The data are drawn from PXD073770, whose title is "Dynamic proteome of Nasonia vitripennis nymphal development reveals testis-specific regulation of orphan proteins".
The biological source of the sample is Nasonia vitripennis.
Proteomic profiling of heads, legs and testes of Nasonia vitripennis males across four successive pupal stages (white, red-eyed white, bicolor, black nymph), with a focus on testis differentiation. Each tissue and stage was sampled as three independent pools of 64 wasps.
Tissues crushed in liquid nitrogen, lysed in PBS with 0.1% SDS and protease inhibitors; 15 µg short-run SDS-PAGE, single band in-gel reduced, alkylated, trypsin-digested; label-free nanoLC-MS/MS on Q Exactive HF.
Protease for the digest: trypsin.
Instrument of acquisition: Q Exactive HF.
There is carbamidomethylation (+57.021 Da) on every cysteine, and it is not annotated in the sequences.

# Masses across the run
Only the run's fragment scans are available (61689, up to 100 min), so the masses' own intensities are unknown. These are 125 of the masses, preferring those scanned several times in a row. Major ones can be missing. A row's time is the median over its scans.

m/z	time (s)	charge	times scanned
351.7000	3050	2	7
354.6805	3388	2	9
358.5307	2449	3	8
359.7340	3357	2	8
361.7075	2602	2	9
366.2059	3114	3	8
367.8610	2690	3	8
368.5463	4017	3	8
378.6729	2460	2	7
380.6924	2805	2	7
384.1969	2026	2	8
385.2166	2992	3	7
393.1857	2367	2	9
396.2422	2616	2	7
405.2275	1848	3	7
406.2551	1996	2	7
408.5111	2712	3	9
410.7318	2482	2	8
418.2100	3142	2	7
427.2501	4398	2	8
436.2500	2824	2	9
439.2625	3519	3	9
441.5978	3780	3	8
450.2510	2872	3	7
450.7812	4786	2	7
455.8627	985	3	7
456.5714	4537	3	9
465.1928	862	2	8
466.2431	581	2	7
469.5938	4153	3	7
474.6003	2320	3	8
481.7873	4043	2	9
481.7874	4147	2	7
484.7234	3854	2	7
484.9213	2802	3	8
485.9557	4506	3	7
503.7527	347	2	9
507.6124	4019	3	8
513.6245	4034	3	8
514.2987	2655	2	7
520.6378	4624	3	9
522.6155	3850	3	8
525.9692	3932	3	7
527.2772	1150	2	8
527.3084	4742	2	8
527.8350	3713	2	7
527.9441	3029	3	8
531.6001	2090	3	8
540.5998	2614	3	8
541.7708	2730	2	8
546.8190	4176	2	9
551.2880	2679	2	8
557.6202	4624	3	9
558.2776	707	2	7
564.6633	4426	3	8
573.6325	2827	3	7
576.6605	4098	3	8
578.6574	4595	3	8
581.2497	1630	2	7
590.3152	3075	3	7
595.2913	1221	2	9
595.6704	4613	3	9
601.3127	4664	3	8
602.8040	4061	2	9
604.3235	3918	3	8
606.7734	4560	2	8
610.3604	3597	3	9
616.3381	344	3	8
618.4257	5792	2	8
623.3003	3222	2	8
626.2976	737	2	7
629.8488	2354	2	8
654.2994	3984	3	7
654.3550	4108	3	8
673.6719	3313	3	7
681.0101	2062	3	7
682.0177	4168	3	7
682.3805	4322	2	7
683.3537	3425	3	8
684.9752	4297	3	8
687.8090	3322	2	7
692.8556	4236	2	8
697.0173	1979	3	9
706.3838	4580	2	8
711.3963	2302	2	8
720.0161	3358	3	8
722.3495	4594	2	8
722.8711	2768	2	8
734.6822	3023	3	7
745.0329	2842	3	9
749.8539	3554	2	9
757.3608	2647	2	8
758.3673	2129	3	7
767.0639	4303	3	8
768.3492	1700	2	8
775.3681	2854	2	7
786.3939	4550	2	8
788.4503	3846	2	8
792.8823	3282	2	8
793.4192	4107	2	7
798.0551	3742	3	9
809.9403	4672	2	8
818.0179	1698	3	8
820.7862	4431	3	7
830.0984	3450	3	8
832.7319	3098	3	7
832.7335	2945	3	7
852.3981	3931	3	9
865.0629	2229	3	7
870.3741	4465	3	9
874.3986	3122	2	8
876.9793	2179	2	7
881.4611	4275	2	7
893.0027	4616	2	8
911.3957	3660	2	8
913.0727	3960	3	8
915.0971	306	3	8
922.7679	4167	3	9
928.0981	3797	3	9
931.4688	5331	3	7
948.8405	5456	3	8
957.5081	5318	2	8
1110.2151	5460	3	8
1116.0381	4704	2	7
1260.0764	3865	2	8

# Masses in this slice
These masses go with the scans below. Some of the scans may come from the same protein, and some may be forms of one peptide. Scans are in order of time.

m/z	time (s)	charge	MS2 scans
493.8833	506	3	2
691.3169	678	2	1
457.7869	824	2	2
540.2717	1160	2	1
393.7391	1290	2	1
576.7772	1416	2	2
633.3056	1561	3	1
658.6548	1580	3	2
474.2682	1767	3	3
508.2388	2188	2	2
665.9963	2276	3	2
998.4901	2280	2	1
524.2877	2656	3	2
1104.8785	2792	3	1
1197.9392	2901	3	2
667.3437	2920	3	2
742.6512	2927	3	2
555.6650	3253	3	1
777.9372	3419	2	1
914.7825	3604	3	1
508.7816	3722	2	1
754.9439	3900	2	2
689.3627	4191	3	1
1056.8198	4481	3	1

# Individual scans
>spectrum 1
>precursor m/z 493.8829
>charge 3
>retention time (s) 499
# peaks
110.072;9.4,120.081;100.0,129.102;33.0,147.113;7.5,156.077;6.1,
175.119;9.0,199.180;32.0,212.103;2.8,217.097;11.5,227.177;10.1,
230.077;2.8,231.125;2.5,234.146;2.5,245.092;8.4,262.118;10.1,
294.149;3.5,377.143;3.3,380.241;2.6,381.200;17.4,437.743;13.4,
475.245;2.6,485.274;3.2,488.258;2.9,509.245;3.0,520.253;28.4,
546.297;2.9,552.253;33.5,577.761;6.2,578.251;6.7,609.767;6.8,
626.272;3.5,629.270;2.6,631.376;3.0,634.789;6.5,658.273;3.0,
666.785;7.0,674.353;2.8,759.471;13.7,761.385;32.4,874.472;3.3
Peak assignments: 147.113 is y1 +K | 294.149 is y2 +M(ox) | 578.251 is y4 +M(ox)H | 552.253 is y9^2 | 609.767 is y10^2 +D | 666.785 is y11^2 +N | 262.118 is b2 +FN | 377.143 is b3 +D | 129.102 is y1-H2O | 629.270 is y5-CH4SO | 520.253 is y9-CH4SO^2 | 634.789 is y11-CH4SO^2 | 245.092 is b2-NH3 | 658.273 is b11-H2O^2 | 212.103 is int(PN) | 230.077 is int(ND) | 110.072 is imm. H | 120.081 is imm. F
First choice: FNDPNAKDM(ox)HM(ox)K (prob. 99%)
Looks chimeric with: ILSQQKDR (2+), giving 175.119 is y1 | 227.177 is b2 | 546.297 is y4 | 674.353 is y5 | 761.385 is y6 | 874.472 is y7

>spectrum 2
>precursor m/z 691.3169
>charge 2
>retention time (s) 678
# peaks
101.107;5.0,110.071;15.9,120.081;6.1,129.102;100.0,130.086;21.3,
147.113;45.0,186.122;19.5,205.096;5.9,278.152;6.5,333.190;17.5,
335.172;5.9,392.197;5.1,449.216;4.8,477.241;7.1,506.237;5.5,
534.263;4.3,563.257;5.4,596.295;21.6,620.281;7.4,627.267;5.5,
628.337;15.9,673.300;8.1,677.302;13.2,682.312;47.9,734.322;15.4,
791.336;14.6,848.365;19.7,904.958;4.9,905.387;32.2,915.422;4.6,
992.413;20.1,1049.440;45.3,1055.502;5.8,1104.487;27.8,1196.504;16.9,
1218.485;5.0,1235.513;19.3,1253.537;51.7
Peak assignments: 147.113 is y1 +K | 278.152 is y2 +M | 335.172 is y3 +G | 392.197 is y4 +G | 449.216 is y5 +G | 506.237 is y6 +G | 563.257 is y7 +G | 620.281 is y8 +G | 677.302 is y9 +G | 734.322 is y10 +G | 791.336 is y11 +G | 848.365 is y12 +G | 905.387 is y13 +G | 992.413 is y14 +S | 1049.440 is y15 +G | 1196.504 is y16 +F | 1253.537 is y17 +G | 627.267 is y17^2 | 186.122 is b2 +KG | 333.190 is b3 +F | 477.241 is b5 +GS | 534.263 is b6 +G | 1104.487 is b16 | 1235.513 is b17 +M | 129.102 is y1-H2O | 130.086 is y1-NH3 | 1218.485 is b17-NH3 | 101.107 is a1 | 682.312 is precursor-H2O^2 | 205.096 is int(GF) | 120.081 is imm. F
First choice: KGFGSGGGGGGGGGGGMK (prob. 99%)

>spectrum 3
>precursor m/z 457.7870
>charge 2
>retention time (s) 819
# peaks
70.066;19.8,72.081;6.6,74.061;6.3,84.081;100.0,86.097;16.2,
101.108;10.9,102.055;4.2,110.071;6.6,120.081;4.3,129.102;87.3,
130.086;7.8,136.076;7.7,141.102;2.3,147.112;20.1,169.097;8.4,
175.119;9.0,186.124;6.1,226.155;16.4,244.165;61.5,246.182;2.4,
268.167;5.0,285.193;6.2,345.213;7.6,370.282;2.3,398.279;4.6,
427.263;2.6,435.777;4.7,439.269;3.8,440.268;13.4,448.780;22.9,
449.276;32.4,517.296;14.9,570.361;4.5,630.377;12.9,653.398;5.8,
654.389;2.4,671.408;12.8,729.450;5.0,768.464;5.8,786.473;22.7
Peak assignments: 147.112 is y1 +K | 244.165 is y2 +P | 345.213 is y3 +T | 517.296 is y5 +TA | 630.377 is y6 +I | 729.450 is y7 +V | 786.473 is y8 +G | 186.124 is b2 +KG | 285.193 is b3 +V | 398.279 is b4 +I | 570.361 is b6 +TA | 671.408 is b7 +T | 768.464 is b8 +P | 129.102 is y1-H2O | 130.086 is y1-NH3 | 226.155 is y2-H2O | 169.097 is b2-NH3 | 268.167 is b3-NH3 | 653.398 is b7-H2O | 654.389 is b7-NH3 | 101.108 is a1 | 370.282 is a4 | 448.780 is precursor-H2O^2 | 449.276 is precursor-NH3^2 | 70.066 is imm. P | 72.081 is imm. V | 74.061 is imm. T | 84.081 is imm. K-NH3 | 86.097 is imm. L/I
First choice: KGVITATPK (prob. 99%)

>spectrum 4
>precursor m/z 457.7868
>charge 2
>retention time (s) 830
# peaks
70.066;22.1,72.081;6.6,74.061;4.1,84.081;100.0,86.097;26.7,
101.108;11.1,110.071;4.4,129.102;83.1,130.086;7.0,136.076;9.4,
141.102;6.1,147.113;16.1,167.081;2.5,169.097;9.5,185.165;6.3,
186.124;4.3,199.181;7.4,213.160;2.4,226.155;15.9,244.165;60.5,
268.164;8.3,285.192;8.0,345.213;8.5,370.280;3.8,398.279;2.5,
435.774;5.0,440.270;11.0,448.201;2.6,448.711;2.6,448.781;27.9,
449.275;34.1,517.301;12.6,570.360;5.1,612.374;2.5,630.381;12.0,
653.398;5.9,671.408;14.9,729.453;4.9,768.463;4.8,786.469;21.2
Same precursor as scan 3 and at about the same time. Recurring here: that scan's b8, y1, y2, y3, y5, y6, y7 and y8.
Peak assignments: 147.113 is y1 +K | 244.165 is y2 +P | 345.213 is y3 +T | 517.301 is y5 +TA | 630.381 is y6 +I | 729.453 is y7 +V | 786.469 is y8 +G | 186.124 is b2 +KG | 285.192 is b3 +V | 398.279 is b4 +I | 570.360 is b6 +TA | 671.408 is b7 +T | 768.463 is b8 +P | 129.102 is y1-H2O | 130.086 is y1-NH3 | 226.155 is y2-H2O | 612.374 is y6-H2O | 169.097 is b2-NH3 | 268.164 is b3-NH3 | 653.398 is b7-H2O | 101.108 is a1 | 370.280 is a4 | 448.781 is precursor-H2O^2 | 449.275 is precursor-NH3^2 | 185.165 is int(VI-CO) | 213.160 is int(VI) | 70.066 is imm. P | 72.081 is imm. V | 74.061 is imm. T | 84.081 is imm. K-NH3 | 86.097 is imm. L/I
First choice: KGVITATPK (prob. 99%)

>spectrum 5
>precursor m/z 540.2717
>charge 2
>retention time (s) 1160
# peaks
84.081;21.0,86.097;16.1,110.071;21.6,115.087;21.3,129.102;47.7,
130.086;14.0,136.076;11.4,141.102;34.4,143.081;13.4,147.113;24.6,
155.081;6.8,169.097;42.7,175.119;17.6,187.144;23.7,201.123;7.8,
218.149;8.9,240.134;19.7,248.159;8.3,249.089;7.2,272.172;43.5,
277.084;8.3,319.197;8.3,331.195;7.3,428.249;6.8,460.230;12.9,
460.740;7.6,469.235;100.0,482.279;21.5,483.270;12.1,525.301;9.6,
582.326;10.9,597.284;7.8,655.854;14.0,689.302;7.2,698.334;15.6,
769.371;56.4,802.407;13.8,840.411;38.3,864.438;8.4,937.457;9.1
Peak assignments: 147.113 is y1 +K | 248.159 is y2 +T | 319.197 is y3 +A | 597.284 is y5 +YD | 698.334 is y6 +T | 769.371 is y7 +A | 840.411 is y8 +A | 937.457 is y9 +P | 469.235 is y9^2 | 143.081 is b2 +AA | 240.134 is b3 +P | 129.102 is y1-H2O | 130.086 is y1-NH3 | 460.230 is y9-H2O^2 | 115.087 is a2 | 141.102 is int(AP-CO) | 169.097 is int(AP) | 84.081 is imm. K-NH3 | 136.076 is imm. Y
First choice: AAPAATYDATK (prob. 99%)

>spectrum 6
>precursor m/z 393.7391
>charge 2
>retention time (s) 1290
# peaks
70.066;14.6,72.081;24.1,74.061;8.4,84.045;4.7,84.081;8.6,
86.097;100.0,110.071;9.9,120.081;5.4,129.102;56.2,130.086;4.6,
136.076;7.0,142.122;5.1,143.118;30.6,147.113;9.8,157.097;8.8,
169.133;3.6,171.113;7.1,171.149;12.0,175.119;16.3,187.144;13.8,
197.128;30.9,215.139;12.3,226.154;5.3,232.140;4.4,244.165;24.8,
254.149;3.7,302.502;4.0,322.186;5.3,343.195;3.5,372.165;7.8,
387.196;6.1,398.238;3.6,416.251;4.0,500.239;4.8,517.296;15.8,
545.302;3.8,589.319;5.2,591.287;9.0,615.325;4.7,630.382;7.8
Relative to scan 4, the neutral mass is about 128.10 Da lighter. Recurring here: scan 4's y1, y2, y5 and y6. Moved by the same mass: that scan's b3 to 157.097 (b2 here).
Peak assignments: 147.113 is y1 +K | 244.165 is y2 +P | 416.251 is y4 +AT | 517.296 is y5 +T | 630.382 is y6 +I | 157.097 is b2 +GV | 130.086 is y1-NH3 | 226.154 is y2-H2O | 398.238 is y4-H2O | 129.102 is a2 | 187.144 is int(IT-CO) | 197.128 is int(IT-H2O) | 215.139 is int(IT) | 70.066 is imm. P | 72.081 is imm. V | 74.061 is imm. T | 84.081 is imm. K-NH3 | 86.097 is imm. L/I
First choice: GVITATPK (prob. 99%)

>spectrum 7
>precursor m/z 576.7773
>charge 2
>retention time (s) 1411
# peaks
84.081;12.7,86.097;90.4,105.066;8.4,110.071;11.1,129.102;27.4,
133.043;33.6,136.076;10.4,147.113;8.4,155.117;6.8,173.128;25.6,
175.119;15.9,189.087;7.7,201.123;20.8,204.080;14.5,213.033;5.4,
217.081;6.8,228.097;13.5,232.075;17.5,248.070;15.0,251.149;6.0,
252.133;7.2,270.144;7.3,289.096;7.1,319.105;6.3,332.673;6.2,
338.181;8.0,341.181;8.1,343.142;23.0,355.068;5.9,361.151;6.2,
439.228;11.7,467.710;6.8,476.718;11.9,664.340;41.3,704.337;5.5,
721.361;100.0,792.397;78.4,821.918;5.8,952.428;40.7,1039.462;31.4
Peak assignments: 175.119 is y1 +R | 338.181 is y2 +Y | 439.228 is y3 +T | 664.340 is y5 +PQ | 332.673 is y5^2 | 721.361 is y6 +G | 792.397 is y7 +A | 952.428 is y8 +C | 476.718 is y8^2 | 1039.462 is y9 +S | 201.123 is b2 +IS | 361.151 is b3 +C | 704.337 is y6-NH3 | 467.710 is y8-H2O^2 | 343.142 is b3-H2O | 173.128 is a2 | 204.080 is int(CA-CO) | 232.075 is int(CA) | 248.070 is int(SC) | 289.096 is int(CAG) | 319.105 is int(SCA) | 86.097 is imm. L/I | 133.043 is imm. C(cam) | 136.076 is imm. Y
First choice: ISCAGPQTYR (prob. 99%)

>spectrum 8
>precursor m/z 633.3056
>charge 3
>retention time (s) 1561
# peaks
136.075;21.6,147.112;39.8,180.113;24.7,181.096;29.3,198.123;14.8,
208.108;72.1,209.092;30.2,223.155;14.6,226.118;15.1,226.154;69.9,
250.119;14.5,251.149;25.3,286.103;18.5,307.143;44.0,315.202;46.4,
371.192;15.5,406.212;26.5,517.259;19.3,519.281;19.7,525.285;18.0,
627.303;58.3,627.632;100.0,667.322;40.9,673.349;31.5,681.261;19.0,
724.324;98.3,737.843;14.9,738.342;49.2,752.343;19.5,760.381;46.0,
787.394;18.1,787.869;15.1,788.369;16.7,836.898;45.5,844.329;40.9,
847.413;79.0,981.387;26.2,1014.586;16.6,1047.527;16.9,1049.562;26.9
Peak assignments: 147.112 is y1 +K | 307.143 is y2 +C | 406.212 is y3 +V | 681.261 is y5 +CD | 844.329 is y6 +Y | 981.387 is y7 +H | 724.324 is y11^2 | 788.369 is y12^2 +K | 836.898 is y13^2 +P | 226.118 is b2 +QP | 208.108 is b2-H2O | 209.092 is b2-NH3 | 519.281 is b9-NH3^2 | 737.843 is b12-H2O^2 | 738.342 is b12-NH3^2 | 787.869 is b13-NH3^2 | 198.123 is a2 | 627.303 is precursor-H2O^3 | 627.632 is precursor-NH3^3 | 223.155 is int(LH-CO) | 226.154 is int(PK) | 251.149 is int(LH) | 136.075 is imm. Y
First choice: QPPKPQQLHYCDVCK (prob. 99%)
Looks chimeric with: ESSLSSGVSDPAK (2+), giving 315.202 is y3 | 517.259 is y5 | 673.349 is y7 | 760.381 is y8 | 847.413 is y9 | 1047.527 is y11

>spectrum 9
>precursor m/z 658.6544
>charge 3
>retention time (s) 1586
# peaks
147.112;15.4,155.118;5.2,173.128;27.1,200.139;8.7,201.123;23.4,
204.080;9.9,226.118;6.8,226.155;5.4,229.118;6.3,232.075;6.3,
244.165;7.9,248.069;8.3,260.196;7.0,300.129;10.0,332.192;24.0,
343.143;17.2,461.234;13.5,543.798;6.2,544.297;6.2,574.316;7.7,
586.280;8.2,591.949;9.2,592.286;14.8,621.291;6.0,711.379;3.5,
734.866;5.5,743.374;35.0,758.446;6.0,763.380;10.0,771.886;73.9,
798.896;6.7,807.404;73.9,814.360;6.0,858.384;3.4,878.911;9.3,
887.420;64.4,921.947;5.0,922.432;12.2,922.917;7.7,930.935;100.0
Against scan 7, this peptide measures about 821.40 Da heavier. Recurring here: that scan's b2. Shifted by that mass, divided by the ion's charge: scan 7's y5^2 to 743.374 (y12^2 here), y8^2 to 887.420 (y15^2 here).
Peak assignments: 147.112 is y1 +K | 332.192 is y3 +GQ | 461.234 is y4 +E | 574.316 is y5 +L | 711.379 is y6 +H | 743.374 is y12^2 | 771.886 is y13^2 +G | 807.404 is y14^2 +A | 887.420 is y15^2 +C | 591.949 is y15^3 | 930.935 is y16^2 +S | 201.123 is b2 +IS | 734.866 is y12-NH3^2 | 798.896 is y14-NH3^2 | 878.911 is y15-NH3^2 | 343.143 is b3-H2O | 173.128 is a2 | 204.080 is int(CA-CO) | 226.118 is int(PQ) | 232.075 is int(CA) | 248.069 is int(SC) | 592.286 is y15^3 isotope
First choice: ISCAGPQTYREHLEGQK (prob. 99%)

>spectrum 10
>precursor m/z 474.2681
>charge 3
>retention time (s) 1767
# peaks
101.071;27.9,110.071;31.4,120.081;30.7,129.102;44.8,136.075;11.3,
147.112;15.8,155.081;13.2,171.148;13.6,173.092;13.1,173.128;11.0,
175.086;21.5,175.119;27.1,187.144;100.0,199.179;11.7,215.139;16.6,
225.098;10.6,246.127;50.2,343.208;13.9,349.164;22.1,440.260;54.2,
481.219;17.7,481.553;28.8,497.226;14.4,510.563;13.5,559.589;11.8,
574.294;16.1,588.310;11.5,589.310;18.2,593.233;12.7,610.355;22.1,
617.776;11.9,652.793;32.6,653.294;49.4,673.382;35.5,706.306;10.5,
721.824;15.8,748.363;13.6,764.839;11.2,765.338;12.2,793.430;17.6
Peak assignments: 175.119 is y1 +R | 343.208 is y3 +PA | 440.260 is y4 +P | 793.430 is y7 +PQQ | 610.355 is b6-H2O | 173.092 is a2 | 101.071 is imm. Q
First choice: EASLKVPQQPPAR (prob. 90%)

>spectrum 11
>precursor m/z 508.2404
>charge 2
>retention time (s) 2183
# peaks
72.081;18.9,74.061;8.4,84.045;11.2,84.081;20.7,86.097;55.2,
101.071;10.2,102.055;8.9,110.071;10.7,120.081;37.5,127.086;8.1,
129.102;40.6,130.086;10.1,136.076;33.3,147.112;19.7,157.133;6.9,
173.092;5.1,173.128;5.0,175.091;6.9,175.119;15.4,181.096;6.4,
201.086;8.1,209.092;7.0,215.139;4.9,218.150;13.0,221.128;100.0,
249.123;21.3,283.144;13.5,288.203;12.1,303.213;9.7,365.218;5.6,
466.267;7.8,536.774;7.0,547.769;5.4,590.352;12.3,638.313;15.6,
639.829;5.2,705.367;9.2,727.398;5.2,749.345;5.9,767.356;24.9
Peak assignments: 147.112 is y1 +K | 218.150 is y2 +A | 365.218 is y3 +F | 466.267 is y4 +T | 638.313 is y6 +GD | 767.356 is y7 +E | 249.123 is b2 +TF | 129.102 is y1-H2O | 130.086 is y1-NH3 | 749.345 is y7-H2O | 74.061 is a1 | 221.128 is a2 | 84.045 is imm. E-H2O | 84.081 is imm. K-NH3 | 102.055 is imm. E | 120.081 is imm. F
First choice: TFEGDTFAK (prob. 99%)

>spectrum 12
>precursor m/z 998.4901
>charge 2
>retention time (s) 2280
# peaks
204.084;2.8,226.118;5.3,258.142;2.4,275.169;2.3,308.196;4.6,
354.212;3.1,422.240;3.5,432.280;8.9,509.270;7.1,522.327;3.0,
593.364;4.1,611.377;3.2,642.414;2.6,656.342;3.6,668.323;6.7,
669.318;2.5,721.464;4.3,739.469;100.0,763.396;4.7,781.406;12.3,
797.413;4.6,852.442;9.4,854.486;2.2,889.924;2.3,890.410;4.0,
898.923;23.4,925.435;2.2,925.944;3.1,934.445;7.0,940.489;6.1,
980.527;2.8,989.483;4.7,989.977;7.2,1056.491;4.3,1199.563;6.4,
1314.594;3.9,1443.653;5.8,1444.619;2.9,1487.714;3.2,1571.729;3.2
Peak assignments: 275.169 is y2 +QK | 422.240 is y3 +F | 509.270 is y4 +S | 656.342 is y5 +F | 940.489 is y8 +GNL | 1199.563 is y11 +GSD | 1314.594 is y12 +D | 1443.653 is y13 +E | 1571.729 is y14 +K | 898.923 is y16^2 +PQ | 934.445 is y17^2 +A | 797.413 is b7 | 1056.491 is b10 +GSD | 1487.714 is b14 | 925.435 is b17^2 +SFQ | 258.142 is y2-NH3 | 889.924 is y16-H2O^2 | 890.410 is y16-NH3^2 | 989.483 is precursor-H2O^2 | 989.977 is precursor-NH3^2 | 354.212 is int(PQK) | 925.944 is b17^2 isotope
First choice: KAPQKEDGSDGNLFSFQK (prob. 99%)

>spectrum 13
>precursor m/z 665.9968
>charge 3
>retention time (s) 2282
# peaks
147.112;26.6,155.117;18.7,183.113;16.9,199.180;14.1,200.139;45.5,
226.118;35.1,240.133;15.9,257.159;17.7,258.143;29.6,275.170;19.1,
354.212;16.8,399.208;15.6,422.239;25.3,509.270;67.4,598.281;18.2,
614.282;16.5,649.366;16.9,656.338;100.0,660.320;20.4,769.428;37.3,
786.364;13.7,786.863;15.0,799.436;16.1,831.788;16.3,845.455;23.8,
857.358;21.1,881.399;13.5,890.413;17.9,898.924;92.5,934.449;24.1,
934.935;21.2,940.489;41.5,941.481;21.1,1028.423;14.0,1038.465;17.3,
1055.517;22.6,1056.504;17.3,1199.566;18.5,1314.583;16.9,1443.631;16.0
Same neutral mass as scan 12, in a different charge state and at about the same time. Recurring here: that scan's y4, y5, y8, y11, y12, y13, y16^2 and y17^2.
Peak assignments: 147.112 is y1 +K | 275.170 is y2 +Q | 422.239 is y3 +F | 509.270 is y4 +S | 656.338 is y5 +F | 769.428 is y6 +L | 940.489 is y8 +GN | 1055.517 is y9 +D | 1199.566 is y11 +GS | 1314.583 is y12 +D | 1443.631 is y13 +E | 786.364 is y14^2 +K | 898.924 is y16^2 +PQ | 934.449 is y17^2 +A | 200.139 is b2 +KA | 399.208 is b7^2 | 941.481 is b9 +GS | 1056.504 is b10 +D | 614.282 is b12^2 +GN | 257.159 is y2-H2O | 258.143 is y2-NH3 | 890.413 is y16-NH3^2 | 183.113 is b2-NH3 | 1038.465 is b10-H2O | 660.320 is precursor-NH3^3 | 226.118 is int(PQ) | 354.212 is int(PQK) | 598.281 is int(PQKED) | 786.863 is y14^2 isotope
First choice: KAPQKEDGSDGNLFSFQK (prob. 99%)

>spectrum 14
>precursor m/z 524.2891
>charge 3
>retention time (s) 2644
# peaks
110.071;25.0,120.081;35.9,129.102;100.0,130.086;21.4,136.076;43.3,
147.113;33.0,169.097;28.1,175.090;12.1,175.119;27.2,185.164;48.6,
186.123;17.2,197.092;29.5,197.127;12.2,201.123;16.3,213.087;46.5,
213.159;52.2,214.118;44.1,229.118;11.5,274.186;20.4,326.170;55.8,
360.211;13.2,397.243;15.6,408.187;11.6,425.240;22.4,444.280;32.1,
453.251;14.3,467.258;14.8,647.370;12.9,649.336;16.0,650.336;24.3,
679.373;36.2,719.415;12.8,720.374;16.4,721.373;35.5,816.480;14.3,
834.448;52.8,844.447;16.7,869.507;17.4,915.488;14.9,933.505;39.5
Peak assignments: 147.113 is y1 +K | 444.280 is y4 +PSL | 719.415 is y6 +M(ox)K | 360.211 is y6^2 | 834.448 is y7 +D | 933.505 is y8 +V | 467.258 is y8^2 | 679.373 is y12^2 | 453.251 is y12^3 | 214.118 is b2 +VN | 129.102 is y1-H2O | 130.086 is y1-NH3 | 869.507 is y8-CH4SO | 915.488 is y8-H2O | 647.370 is y12-CH4SO^2 | 197.092 is b2-NH3 | 408.187 is b4-H2O | 186.123 is a2 | 326.170 is int(PDL) | 425.240 is int(PDLV)
First choice: VNPDLVVDM(ox)KPSLK (prob. 90%)

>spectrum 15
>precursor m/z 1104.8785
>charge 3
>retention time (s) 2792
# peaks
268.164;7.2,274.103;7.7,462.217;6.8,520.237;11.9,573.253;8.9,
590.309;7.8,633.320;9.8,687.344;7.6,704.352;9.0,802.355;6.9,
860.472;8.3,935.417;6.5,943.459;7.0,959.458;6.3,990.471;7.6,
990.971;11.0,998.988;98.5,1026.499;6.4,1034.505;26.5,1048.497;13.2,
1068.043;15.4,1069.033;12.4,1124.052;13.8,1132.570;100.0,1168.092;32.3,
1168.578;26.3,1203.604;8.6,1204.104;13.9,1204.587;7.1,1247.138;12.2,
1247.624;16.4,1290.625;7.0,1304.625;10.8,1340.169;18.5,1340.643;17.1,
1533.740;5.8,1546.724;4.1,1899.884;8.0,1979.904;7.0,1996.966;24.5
Peak assignments: 462.217 is y4 | 590.309 is y5 +K | 860.472 is y8 +AAK | 1290.625 is y12 | 1546.724 is y15 +ANA | 1899.884 is y19 | 1996.966 is y20 +P | 998.988 is y20^2 | 1034.505 is y21^2 +A | 1132.570 is y23^2 +PV | 1168.092 is y24^2 +A | 1203.604 is y25^2 +A | 1247.138 is y26^2 +S | 1304.625 is y27^2 +D | 1340.169 is y28^2 +A | 520.237 is b5 | 633.320 is b6 +L | 704.352 is b7 +A | 1048.497 is b11 | 1979.904 is y20-NH3 | 990.471 is y20-NH3^2 | 1124.052 is y23-NH3^2 | 959.458 is b10-H2O | 268.164 is int(APV) | 274.103 is int(SDA) | 990.971 is y20-NH3^2 isotope | 1204.104 is y25^2 isotope
First choice: FVSDALADSAAPVAPPANAANANSNDAAKKDEAK selected as M+1 (prob. 90%)

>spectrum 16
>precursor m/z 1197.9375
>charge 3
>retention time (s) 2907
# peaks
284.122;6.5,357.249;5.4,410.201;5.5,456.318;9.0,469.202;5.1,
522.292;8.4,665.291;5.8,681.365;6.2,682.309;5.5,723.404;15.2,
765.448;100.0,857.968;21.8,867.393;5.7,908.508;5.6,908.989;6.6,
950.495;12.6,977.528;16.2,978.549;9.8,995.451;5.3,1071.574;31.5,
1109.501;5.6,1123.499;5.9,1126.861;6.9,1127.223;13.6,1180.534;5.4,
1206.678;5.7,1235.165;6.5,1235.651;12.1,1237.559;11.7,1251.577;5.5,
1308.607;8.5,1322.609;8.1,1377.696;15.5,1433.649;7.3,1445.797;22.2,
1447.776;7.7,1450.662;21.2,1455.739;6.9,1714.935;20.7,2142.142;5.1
Peak assignments: 357.249 is y3 +LPK | 456.318 is y4 +V | 765.448 is y7 +PPD | 977.528 is y9 +PD | 1206.678 is y11 +TK | 1445.797 is y14 +PAA | 723.404 is y14^2 | 1714.935 is y17 +PAT | 857.968 is y17^2 | 2142.142 is y21 | 1071.574 is y21^2 | 1235.165 is y25^2 | 1455.739 is y29^2 | 682.309 is b8 | 867.393 is b10 +GQ | 995.451 is b11 +Q | 1123.499 is b12 +Q | 1180.534 is b13 +G | 1251.577 is b14 +A | 1322.609 is b15 +A | 1450.662 is b16 +Q | 950.495 is y19-NH3^2 | 665.291 is b8-NH3 | 1433.649 is b16-NH3 | 284.122 is int(PAD) | 469.202 is int(PADNA) | 522.292 is int(PPDVL)
First choice: AAAPADNAGQQQGAAQPQTTPATPAATKPDPPDVLPK (prob. 90%)

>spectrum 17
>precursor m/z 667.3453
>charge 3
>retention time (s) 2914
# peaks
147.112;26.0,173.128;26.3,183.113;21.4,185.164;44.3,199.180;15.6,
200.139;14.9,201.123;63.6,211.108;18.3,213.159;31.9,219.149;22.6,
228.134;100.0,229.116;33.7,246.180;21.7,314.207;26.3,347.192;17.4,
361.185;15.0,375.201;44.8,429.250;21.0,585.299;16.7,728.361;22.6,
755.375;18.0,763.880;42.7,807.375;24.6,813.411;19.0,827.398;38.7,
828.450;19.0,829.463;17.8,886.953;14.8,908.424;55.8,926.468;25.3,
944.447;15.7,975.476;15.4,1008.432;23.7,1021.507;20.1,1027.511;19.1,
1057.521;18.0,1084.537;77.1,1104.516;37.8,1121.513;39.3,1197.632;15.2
Peak assignments: 147.112 is y1 +K | 246.180 is y2 +V | 585.299 is y5 +SHD | 827.398 is y7 +NQ | 926.468 is y8 +V | 1027.511 is y9 +T | 1084.537 is y10 +G | 1197.632 is y11 +L | 728.361 is y14^2 +SGN | 763.880 is y15^2 +A | 813.411 is y16^2 +V | 886.953 is y17^2 +F | 228.134 is b2 +IN | 375.201 is b3 +F | 755.375 is y15-NH3^2 | 211.108 is b2-NH3 | 1057.521 is b11-NH3 | 200.139 is a2 | 361.185 is int(NFV)
First choice: INFVASGNLGTVNQSHDVK (prob. 99%)
Looks chimeric with: TVLITGCTSGIGR (2+), giving 201.123 is b2 | 314.207 is b3 | 807.375 is y8 | 908.424 is y9 | 1021.507 is y10

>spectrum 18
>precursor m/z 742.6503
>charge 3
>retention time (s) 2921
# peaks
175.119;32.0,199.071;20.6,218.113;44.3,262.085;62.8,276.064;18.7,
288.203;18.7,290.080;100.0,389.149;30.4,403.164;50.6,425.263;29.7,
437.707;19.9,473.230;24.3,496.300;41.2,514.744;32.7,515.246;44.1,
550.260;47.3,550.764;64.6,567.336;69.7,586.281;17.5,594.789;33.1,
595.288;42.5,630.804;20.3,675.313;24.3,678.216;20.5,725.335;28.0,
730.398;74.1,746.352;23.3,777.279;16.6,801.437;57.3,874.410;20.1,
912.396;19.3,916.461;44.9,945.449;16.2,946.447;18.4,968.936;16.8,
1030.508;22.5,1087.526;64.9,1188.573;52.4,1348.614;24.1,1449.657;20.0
Peak assignments: 175.119 is y1 +R | 288.203 is y2 +I | 425.263 is y3 +H | 496.300 is y4 +A | 567.336 is y5 +A | 730.398 is y6 +Y | 801.437 is y7 +A | 916.461 is y8 +D | 1030.508 is y9 +N | 1087.526 is y10 +G | 1188.573 is y11 +T | 594.789 is y11^2 | 1348.614 is y12 +C | 1449.657 is y13 +T | 725.335 is y13^2 | 912.396 is y16^2 +CDV | 968.936 is y17^2 +L | 290.080 is b2 +CE | 403.164 is b3 +L | 678.216 is b5 +CD | 586.281 is y11-NH3^2 | 262.085 is a2 | 276.064 is int(CD) | 389.149 is int(LCD) | 595.288 is y11^2 isotope
First choice: CELCDVTCTGNDAYAAHIR (prob. 99%)

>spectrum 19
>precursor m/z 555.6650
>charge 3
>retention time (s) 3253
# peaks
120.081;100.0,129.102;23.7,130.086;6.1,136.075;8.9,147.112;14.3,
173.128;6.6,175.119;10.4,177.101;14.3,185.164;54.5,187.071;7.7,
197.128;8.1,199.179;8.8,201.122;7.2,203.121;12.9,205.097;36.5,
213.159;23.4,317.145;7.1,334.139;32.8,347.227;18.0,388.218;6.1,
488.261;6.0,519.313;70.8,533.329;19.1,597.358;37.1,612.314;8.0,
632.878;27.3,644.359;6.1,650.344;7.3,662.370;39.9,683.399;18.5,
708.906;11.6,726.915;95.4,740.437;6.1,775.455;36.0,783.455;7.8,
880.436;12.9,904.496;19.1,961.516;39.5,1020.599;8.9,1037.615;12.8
Peak assignments: 175.119 is y1 +R | 1037.615 is y10 | 519.313 is y10^2 | 597.358 is y12^2 +GV | 632.878 is y13^2 +A | 683.399 is y14^2 +T | 726.915 is y15^2 +S | 783.455 is y16^2 +L | 213.159 is b2 +VL | 1020.599 is y10-NH3 | 185.164 is a2 | 173.128 is int(LS-CO) | 197.128 is int(VP) | 201.122 is int(LS) | 317.145 is int(STAG)
First choice: VLSTAGVPLSPGAALRR (prob. 90%)
Looks chimeric with: FGEIESVSIK (2+), giving 147.112 is y1 | 205.097 is b2 | 334.139 is b3 | 347.227 is y3 | 533.329 is y5 | 662.370 is y6 | 775.455 is y7 | 904.496 is y8 | 961.516 is y9

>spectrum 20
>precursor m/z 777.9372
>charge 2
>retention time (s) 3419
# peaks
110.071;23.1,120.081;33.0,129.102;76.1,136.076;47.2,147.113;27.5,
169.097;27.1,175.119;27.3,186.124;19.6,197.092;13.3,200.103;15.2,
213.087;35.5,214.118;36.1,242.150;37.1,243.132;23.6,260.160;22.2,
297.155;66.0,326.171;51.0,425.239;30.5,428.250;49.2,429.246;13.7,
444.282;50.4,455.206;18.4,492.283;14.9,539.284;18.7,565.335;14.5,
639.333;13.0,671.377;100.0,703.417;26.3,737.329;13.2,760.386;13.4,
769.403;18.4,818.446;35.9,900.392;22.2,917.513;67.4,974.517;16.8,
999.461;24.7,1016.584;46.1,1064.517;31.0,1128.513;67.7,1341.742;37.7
Compared with scan 14, the neutral mass is about 15.99 Da lighter. Shared peaks include that scan's b2, y1 and y4. Moved by the same mass, divided by the ion's charge: scan 14's y6 to 703.417, y7 to 818.446, y8 to 917.513, y12^2 to 671.377.
Peak assignments: 147.113 is y1 +K | 444.282 is y4 +PSL | 703.417 is y6 +MK | 818.446 is y7 +D | 917.513 is y8 +V | 1016.584 is y9 +V | 565.335 is y10^2 +L | 1341.742 is y12 +PD | 671.377 is y12^2 | 214.118 is b2 +VN | 539.284 is b5 +PDL | 129.102 is y1-H2O | 197.092 is b2-NH3 | 639.333 is b12-H2O^2 | 186.124 is a2 | 326.171 is int(PDL) | 425.239 is int(PDLV)
First choice: VNPDLVVDMKPSLK (prob. 90%)

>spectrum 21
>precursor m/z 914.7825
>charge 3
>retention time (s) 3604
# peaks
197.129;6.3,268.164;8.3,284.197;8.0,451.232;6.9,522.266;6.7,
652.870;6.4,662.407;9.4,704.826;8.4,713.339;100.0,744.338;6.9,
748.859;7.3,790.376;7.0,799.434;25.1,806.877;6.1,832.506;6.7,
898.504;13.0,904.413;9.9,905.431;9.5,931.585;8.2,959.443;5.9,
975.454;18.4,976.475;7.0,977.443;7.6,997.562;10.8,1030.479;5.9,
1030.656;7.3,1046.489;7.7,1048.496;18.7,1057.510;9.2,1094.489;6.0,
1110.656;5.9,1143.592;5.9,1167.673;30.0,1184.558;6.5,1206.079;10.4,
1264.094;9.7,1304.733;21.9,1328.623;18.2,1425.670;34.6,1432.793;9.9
Peak assignments: 790.376 is y8 | 904.413 is y9 +N | 975.454 is y10 +A | 1046.489 is y11 +A | 1328.623 is y14 +PAN | 1425.670 is y15 +P | 713.339 is y15^2 | 748.859 is y16^2 +A | 1048.496 is b11 | 704.826 is y15-NH3^2 | 959.443 is b10-H2O | 1030.479 is b11-H2O | 197.129 is int(PV) | 268.164 is int(APV) | 451.232 is int(PPANA) | 522.266 is int(PPANAA)
First choice: FVSDALADSAAPVAPPANAANANSNDAAK selected as M+2 (prob. 90%)

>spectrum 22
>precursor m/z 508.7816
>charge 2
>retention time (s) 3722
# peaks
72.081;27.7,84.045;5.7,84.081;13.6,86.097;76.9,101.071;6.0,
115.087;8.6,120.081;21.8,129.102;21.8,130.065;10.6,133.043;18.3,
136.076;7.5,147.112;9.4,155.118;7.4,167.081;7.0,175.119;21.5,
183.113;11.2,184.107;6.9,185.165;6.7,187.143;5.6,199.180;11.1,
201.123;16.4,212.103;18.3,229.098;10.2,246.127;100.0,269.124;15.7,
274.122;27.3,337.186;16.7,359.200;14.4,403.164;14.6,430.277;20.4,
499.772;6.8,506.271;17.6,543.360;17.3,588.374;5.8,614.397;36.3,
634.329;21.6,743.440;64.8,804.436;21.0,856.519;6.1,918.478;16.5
Peak assignments: 175.119 is y1 +R | 430.277 is y4 +AAL | 543.360 is y5 +L | 614.397 is y6 +A | 743.440 is y7 +E | 856.519 is y8 +L | 274.122 is b2 +CL | 403.164 is b3 +E | 133.043 is a1 | 246.127 is a2 | 499.772 is precursor-H2O^2 | 84.045 is imm. E-H2O | 86.097 is imm. L/I
First choice: CLEALAALR (prob. 99%)

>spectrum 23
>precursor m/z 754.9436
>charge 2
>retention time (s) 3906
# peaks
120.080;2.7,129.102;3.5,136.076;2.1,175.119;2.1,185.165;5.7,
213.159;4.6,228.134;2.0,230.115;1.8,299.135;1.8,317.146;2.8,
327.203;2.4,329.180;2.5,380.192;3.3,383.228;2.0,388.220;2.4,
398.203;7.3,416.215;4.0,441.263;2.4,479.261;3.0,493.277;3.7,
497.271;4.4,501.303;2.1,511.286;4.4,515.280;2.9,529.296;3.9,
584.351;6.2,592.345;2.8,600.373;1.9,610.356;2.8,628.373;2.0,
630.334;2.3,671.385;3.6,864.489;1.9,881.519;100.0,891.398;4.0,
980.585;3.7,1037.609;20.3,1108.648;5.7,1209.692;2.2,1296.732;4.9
Relative to scan 19, this peptide measures about 156.10 Da lighter. Recurring here: scan 19's b2 and y1. Moved by the same mass, divided by the ion's charge: that scan's y10 to 881.519 (y9 here), y10^2 to 441.263 (y9^2 here).
Peak assignments: 175.119 is y1 +R | 584.351 is y6 | 671.385 is y7 +S | 881.519 is y9 +PL | 441.263 is y9^2 | 980.585 is y10 +V | 1037.609 is y11 +G | 1108.648 is y12 +A | 1209.692 is y13 +T | 1296.732 is y14 +S | 213.159 is b2 +VL | 529.296 is b6 | 628.373 is b7 +V | 864.489 is y9-NH3 | 383.228 is b4-H2O | 511.286 is b6-H2O | 610.356 is b7-H2O | 185.165 is a2 | 501.303 is a6 | 600.373 is a7 | 228.134 is int(AGV) | 230.115 is int(TAG) | 317.146 is int(STAG) | 329.180 is int(TAGV)
First choice: VLSTAGVPLSPGAALR (prob. 99%)

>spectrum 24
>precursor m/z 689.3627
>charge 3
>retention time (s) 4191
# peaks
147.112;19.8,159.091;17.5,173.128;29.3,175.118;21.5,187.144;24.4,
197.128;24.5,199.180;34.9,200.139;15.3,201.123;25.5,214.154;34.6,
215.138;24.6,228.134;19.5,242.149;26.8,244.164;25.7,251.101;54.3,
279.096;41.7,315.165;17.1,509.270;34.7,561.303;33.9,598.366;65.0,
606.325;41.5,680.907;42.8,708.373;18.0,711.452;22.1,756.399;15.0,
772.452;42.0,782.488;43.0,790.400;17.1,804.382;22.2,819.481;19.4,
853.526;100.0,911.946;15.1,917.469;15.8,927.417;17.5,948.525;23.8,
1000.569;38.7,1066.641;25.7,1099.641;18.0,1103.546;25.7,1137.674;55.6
Peak assignments: 147.112 is y1 +K | 315.165 is y3-H2O | 911.946 is y15-NH3^2 | 199.180 is a2 | 159.091 is imm. W
First choice: LLQLEHIEKDAAWWGEK (prob. 60%) / anything else (prob. 40%)

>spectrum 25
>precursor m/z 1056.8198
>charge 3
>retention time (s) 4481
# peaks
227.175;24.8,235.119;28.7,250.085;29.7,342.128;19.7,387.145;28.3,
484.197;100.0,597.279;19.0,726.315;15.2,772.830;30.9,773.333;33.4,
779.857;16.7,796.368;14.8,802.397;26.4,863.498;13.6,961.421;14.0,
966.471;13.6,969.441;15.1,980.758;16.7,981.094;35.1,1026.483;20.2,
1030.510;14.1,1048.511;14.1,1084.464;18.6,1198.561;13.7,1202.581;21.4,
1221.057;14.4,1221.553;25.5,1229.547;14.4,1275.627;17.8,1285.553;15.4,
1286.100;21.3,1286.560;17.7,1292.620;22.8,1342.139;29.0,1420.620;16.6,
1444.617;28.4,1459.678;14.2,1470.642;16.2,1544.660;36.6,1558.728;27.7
Peak assignments: no ion series assigned
First choice: unidentified

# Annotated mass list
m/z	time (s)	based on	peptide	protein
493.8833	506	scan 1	FNDPNAKDM(ox)HM(ox)K	DZF domain-containing protein (A0A7M7Q2H5)
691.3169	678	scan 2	KGFGSGGGGGGGGGGGMK	DZF domain-containing protein (A0A7M7Q2H5)
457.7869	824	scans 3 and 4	KGVITATPK	DZF domain-containing protein (A0A7M7Q2H5)
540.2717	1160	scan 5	AAPAATYDATK	DZF domain-containing protein (A0A7M7Q2H5)
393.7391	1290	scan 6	GVITATPK	DZF domain-containing protein (A0A7M7Q2H5)
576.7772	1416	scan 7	ISCAGPQTYR	DZF domain-containing protein (A0A7M7Q2H5)
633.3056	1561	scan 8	QPPKPQQLHYCDVCK	DZF domain-containing protein (A0A7M7Q2H5)
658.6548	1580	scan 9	ISCAGPQTYREHLEGQK	DZF domain-containing protein (A0A7M7Q2H5)
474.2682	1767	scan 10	EASLKVPQQPPAR	DZF domain-containing protein (A0A7M7Q2H5)
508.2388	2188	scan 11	TFEGDTFAK	Salivary secreted peptide (A0A7M7G196)
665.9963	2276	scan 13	KAPQKEDGSDGNLFSFQK	DZF domain-containing protein (A0A7M7Q2H5)
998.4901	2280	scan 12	KAPQKEDGSDGNLFSFQK	DZF domain-containing protein (A0A7M7Q2H5)
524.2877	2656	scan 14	VNPDLVVDM(ox)KPSLK	DZF domain-containing protein (A0A7M7Q2H5)
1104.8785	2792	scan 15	FVSDALADSAAPVAPPANAANANSNDAAKKDEAK selected as M+1	DZF domain-containing protein (A0A7M7Q2H5)
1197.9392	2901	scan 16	AAAPADNAGQQQGAAQPQTTPATPAATKPDPPDVLPK	DZF domain-containing protein (A0A7M7Q2H5)
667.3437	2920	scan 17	INFVASGNLGTVNQSHDVK	DZF domain-containing protein (A0A7M7Q2H5)
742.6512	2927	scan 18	CELCDVTCTGNDAYAAHIR	DZF domain-containing protein (A0A7M7Q2H5)
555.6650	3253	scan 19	VLSTAGVPLSPGAALRR	DZF domain-containing protein (A0A7M7Q2H5)
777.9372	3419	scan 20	VNPDLVVDMKPSLK	DZF domain-containing protein (A0A7M7Q2H5)
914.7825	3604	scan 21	FVSDALADSAAPVAPPANAANANSNDAAK selected as M+2	DZF domain-containing protein (A0A7M7Q2H5)
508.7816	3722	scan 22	CLEALAALR	DZF domain-containing protein (A0A7M7Q2H5)
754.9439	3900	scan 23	VLSTAGVPLSPGAALR	DZF domain-containing protein (A0A7M7Q2H5)
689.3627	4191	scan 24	LLQLEHIEKDAAWWGEK (uncertain)	Salivary secreted peptide (A0A7M7G196), if the peptide is right
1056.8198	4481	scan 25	unknown	-

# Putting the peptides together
- Scans 1, 2, 3, 4, 5, 6, 7, 8, 9, 10, 12, 13, 14, 15, 16, 17, 18, 19, 20, 21, 22 and 23: 19 peptides of DZF domain-containing protein (A0A7M7Q2H5). These scans cover residues 88-98, 228-245, 251-282, 287-299, 307-325, 366-393, 441-452, 464-477, 613-664, 763-799, 802-810 and 857-873 of its 982 residues.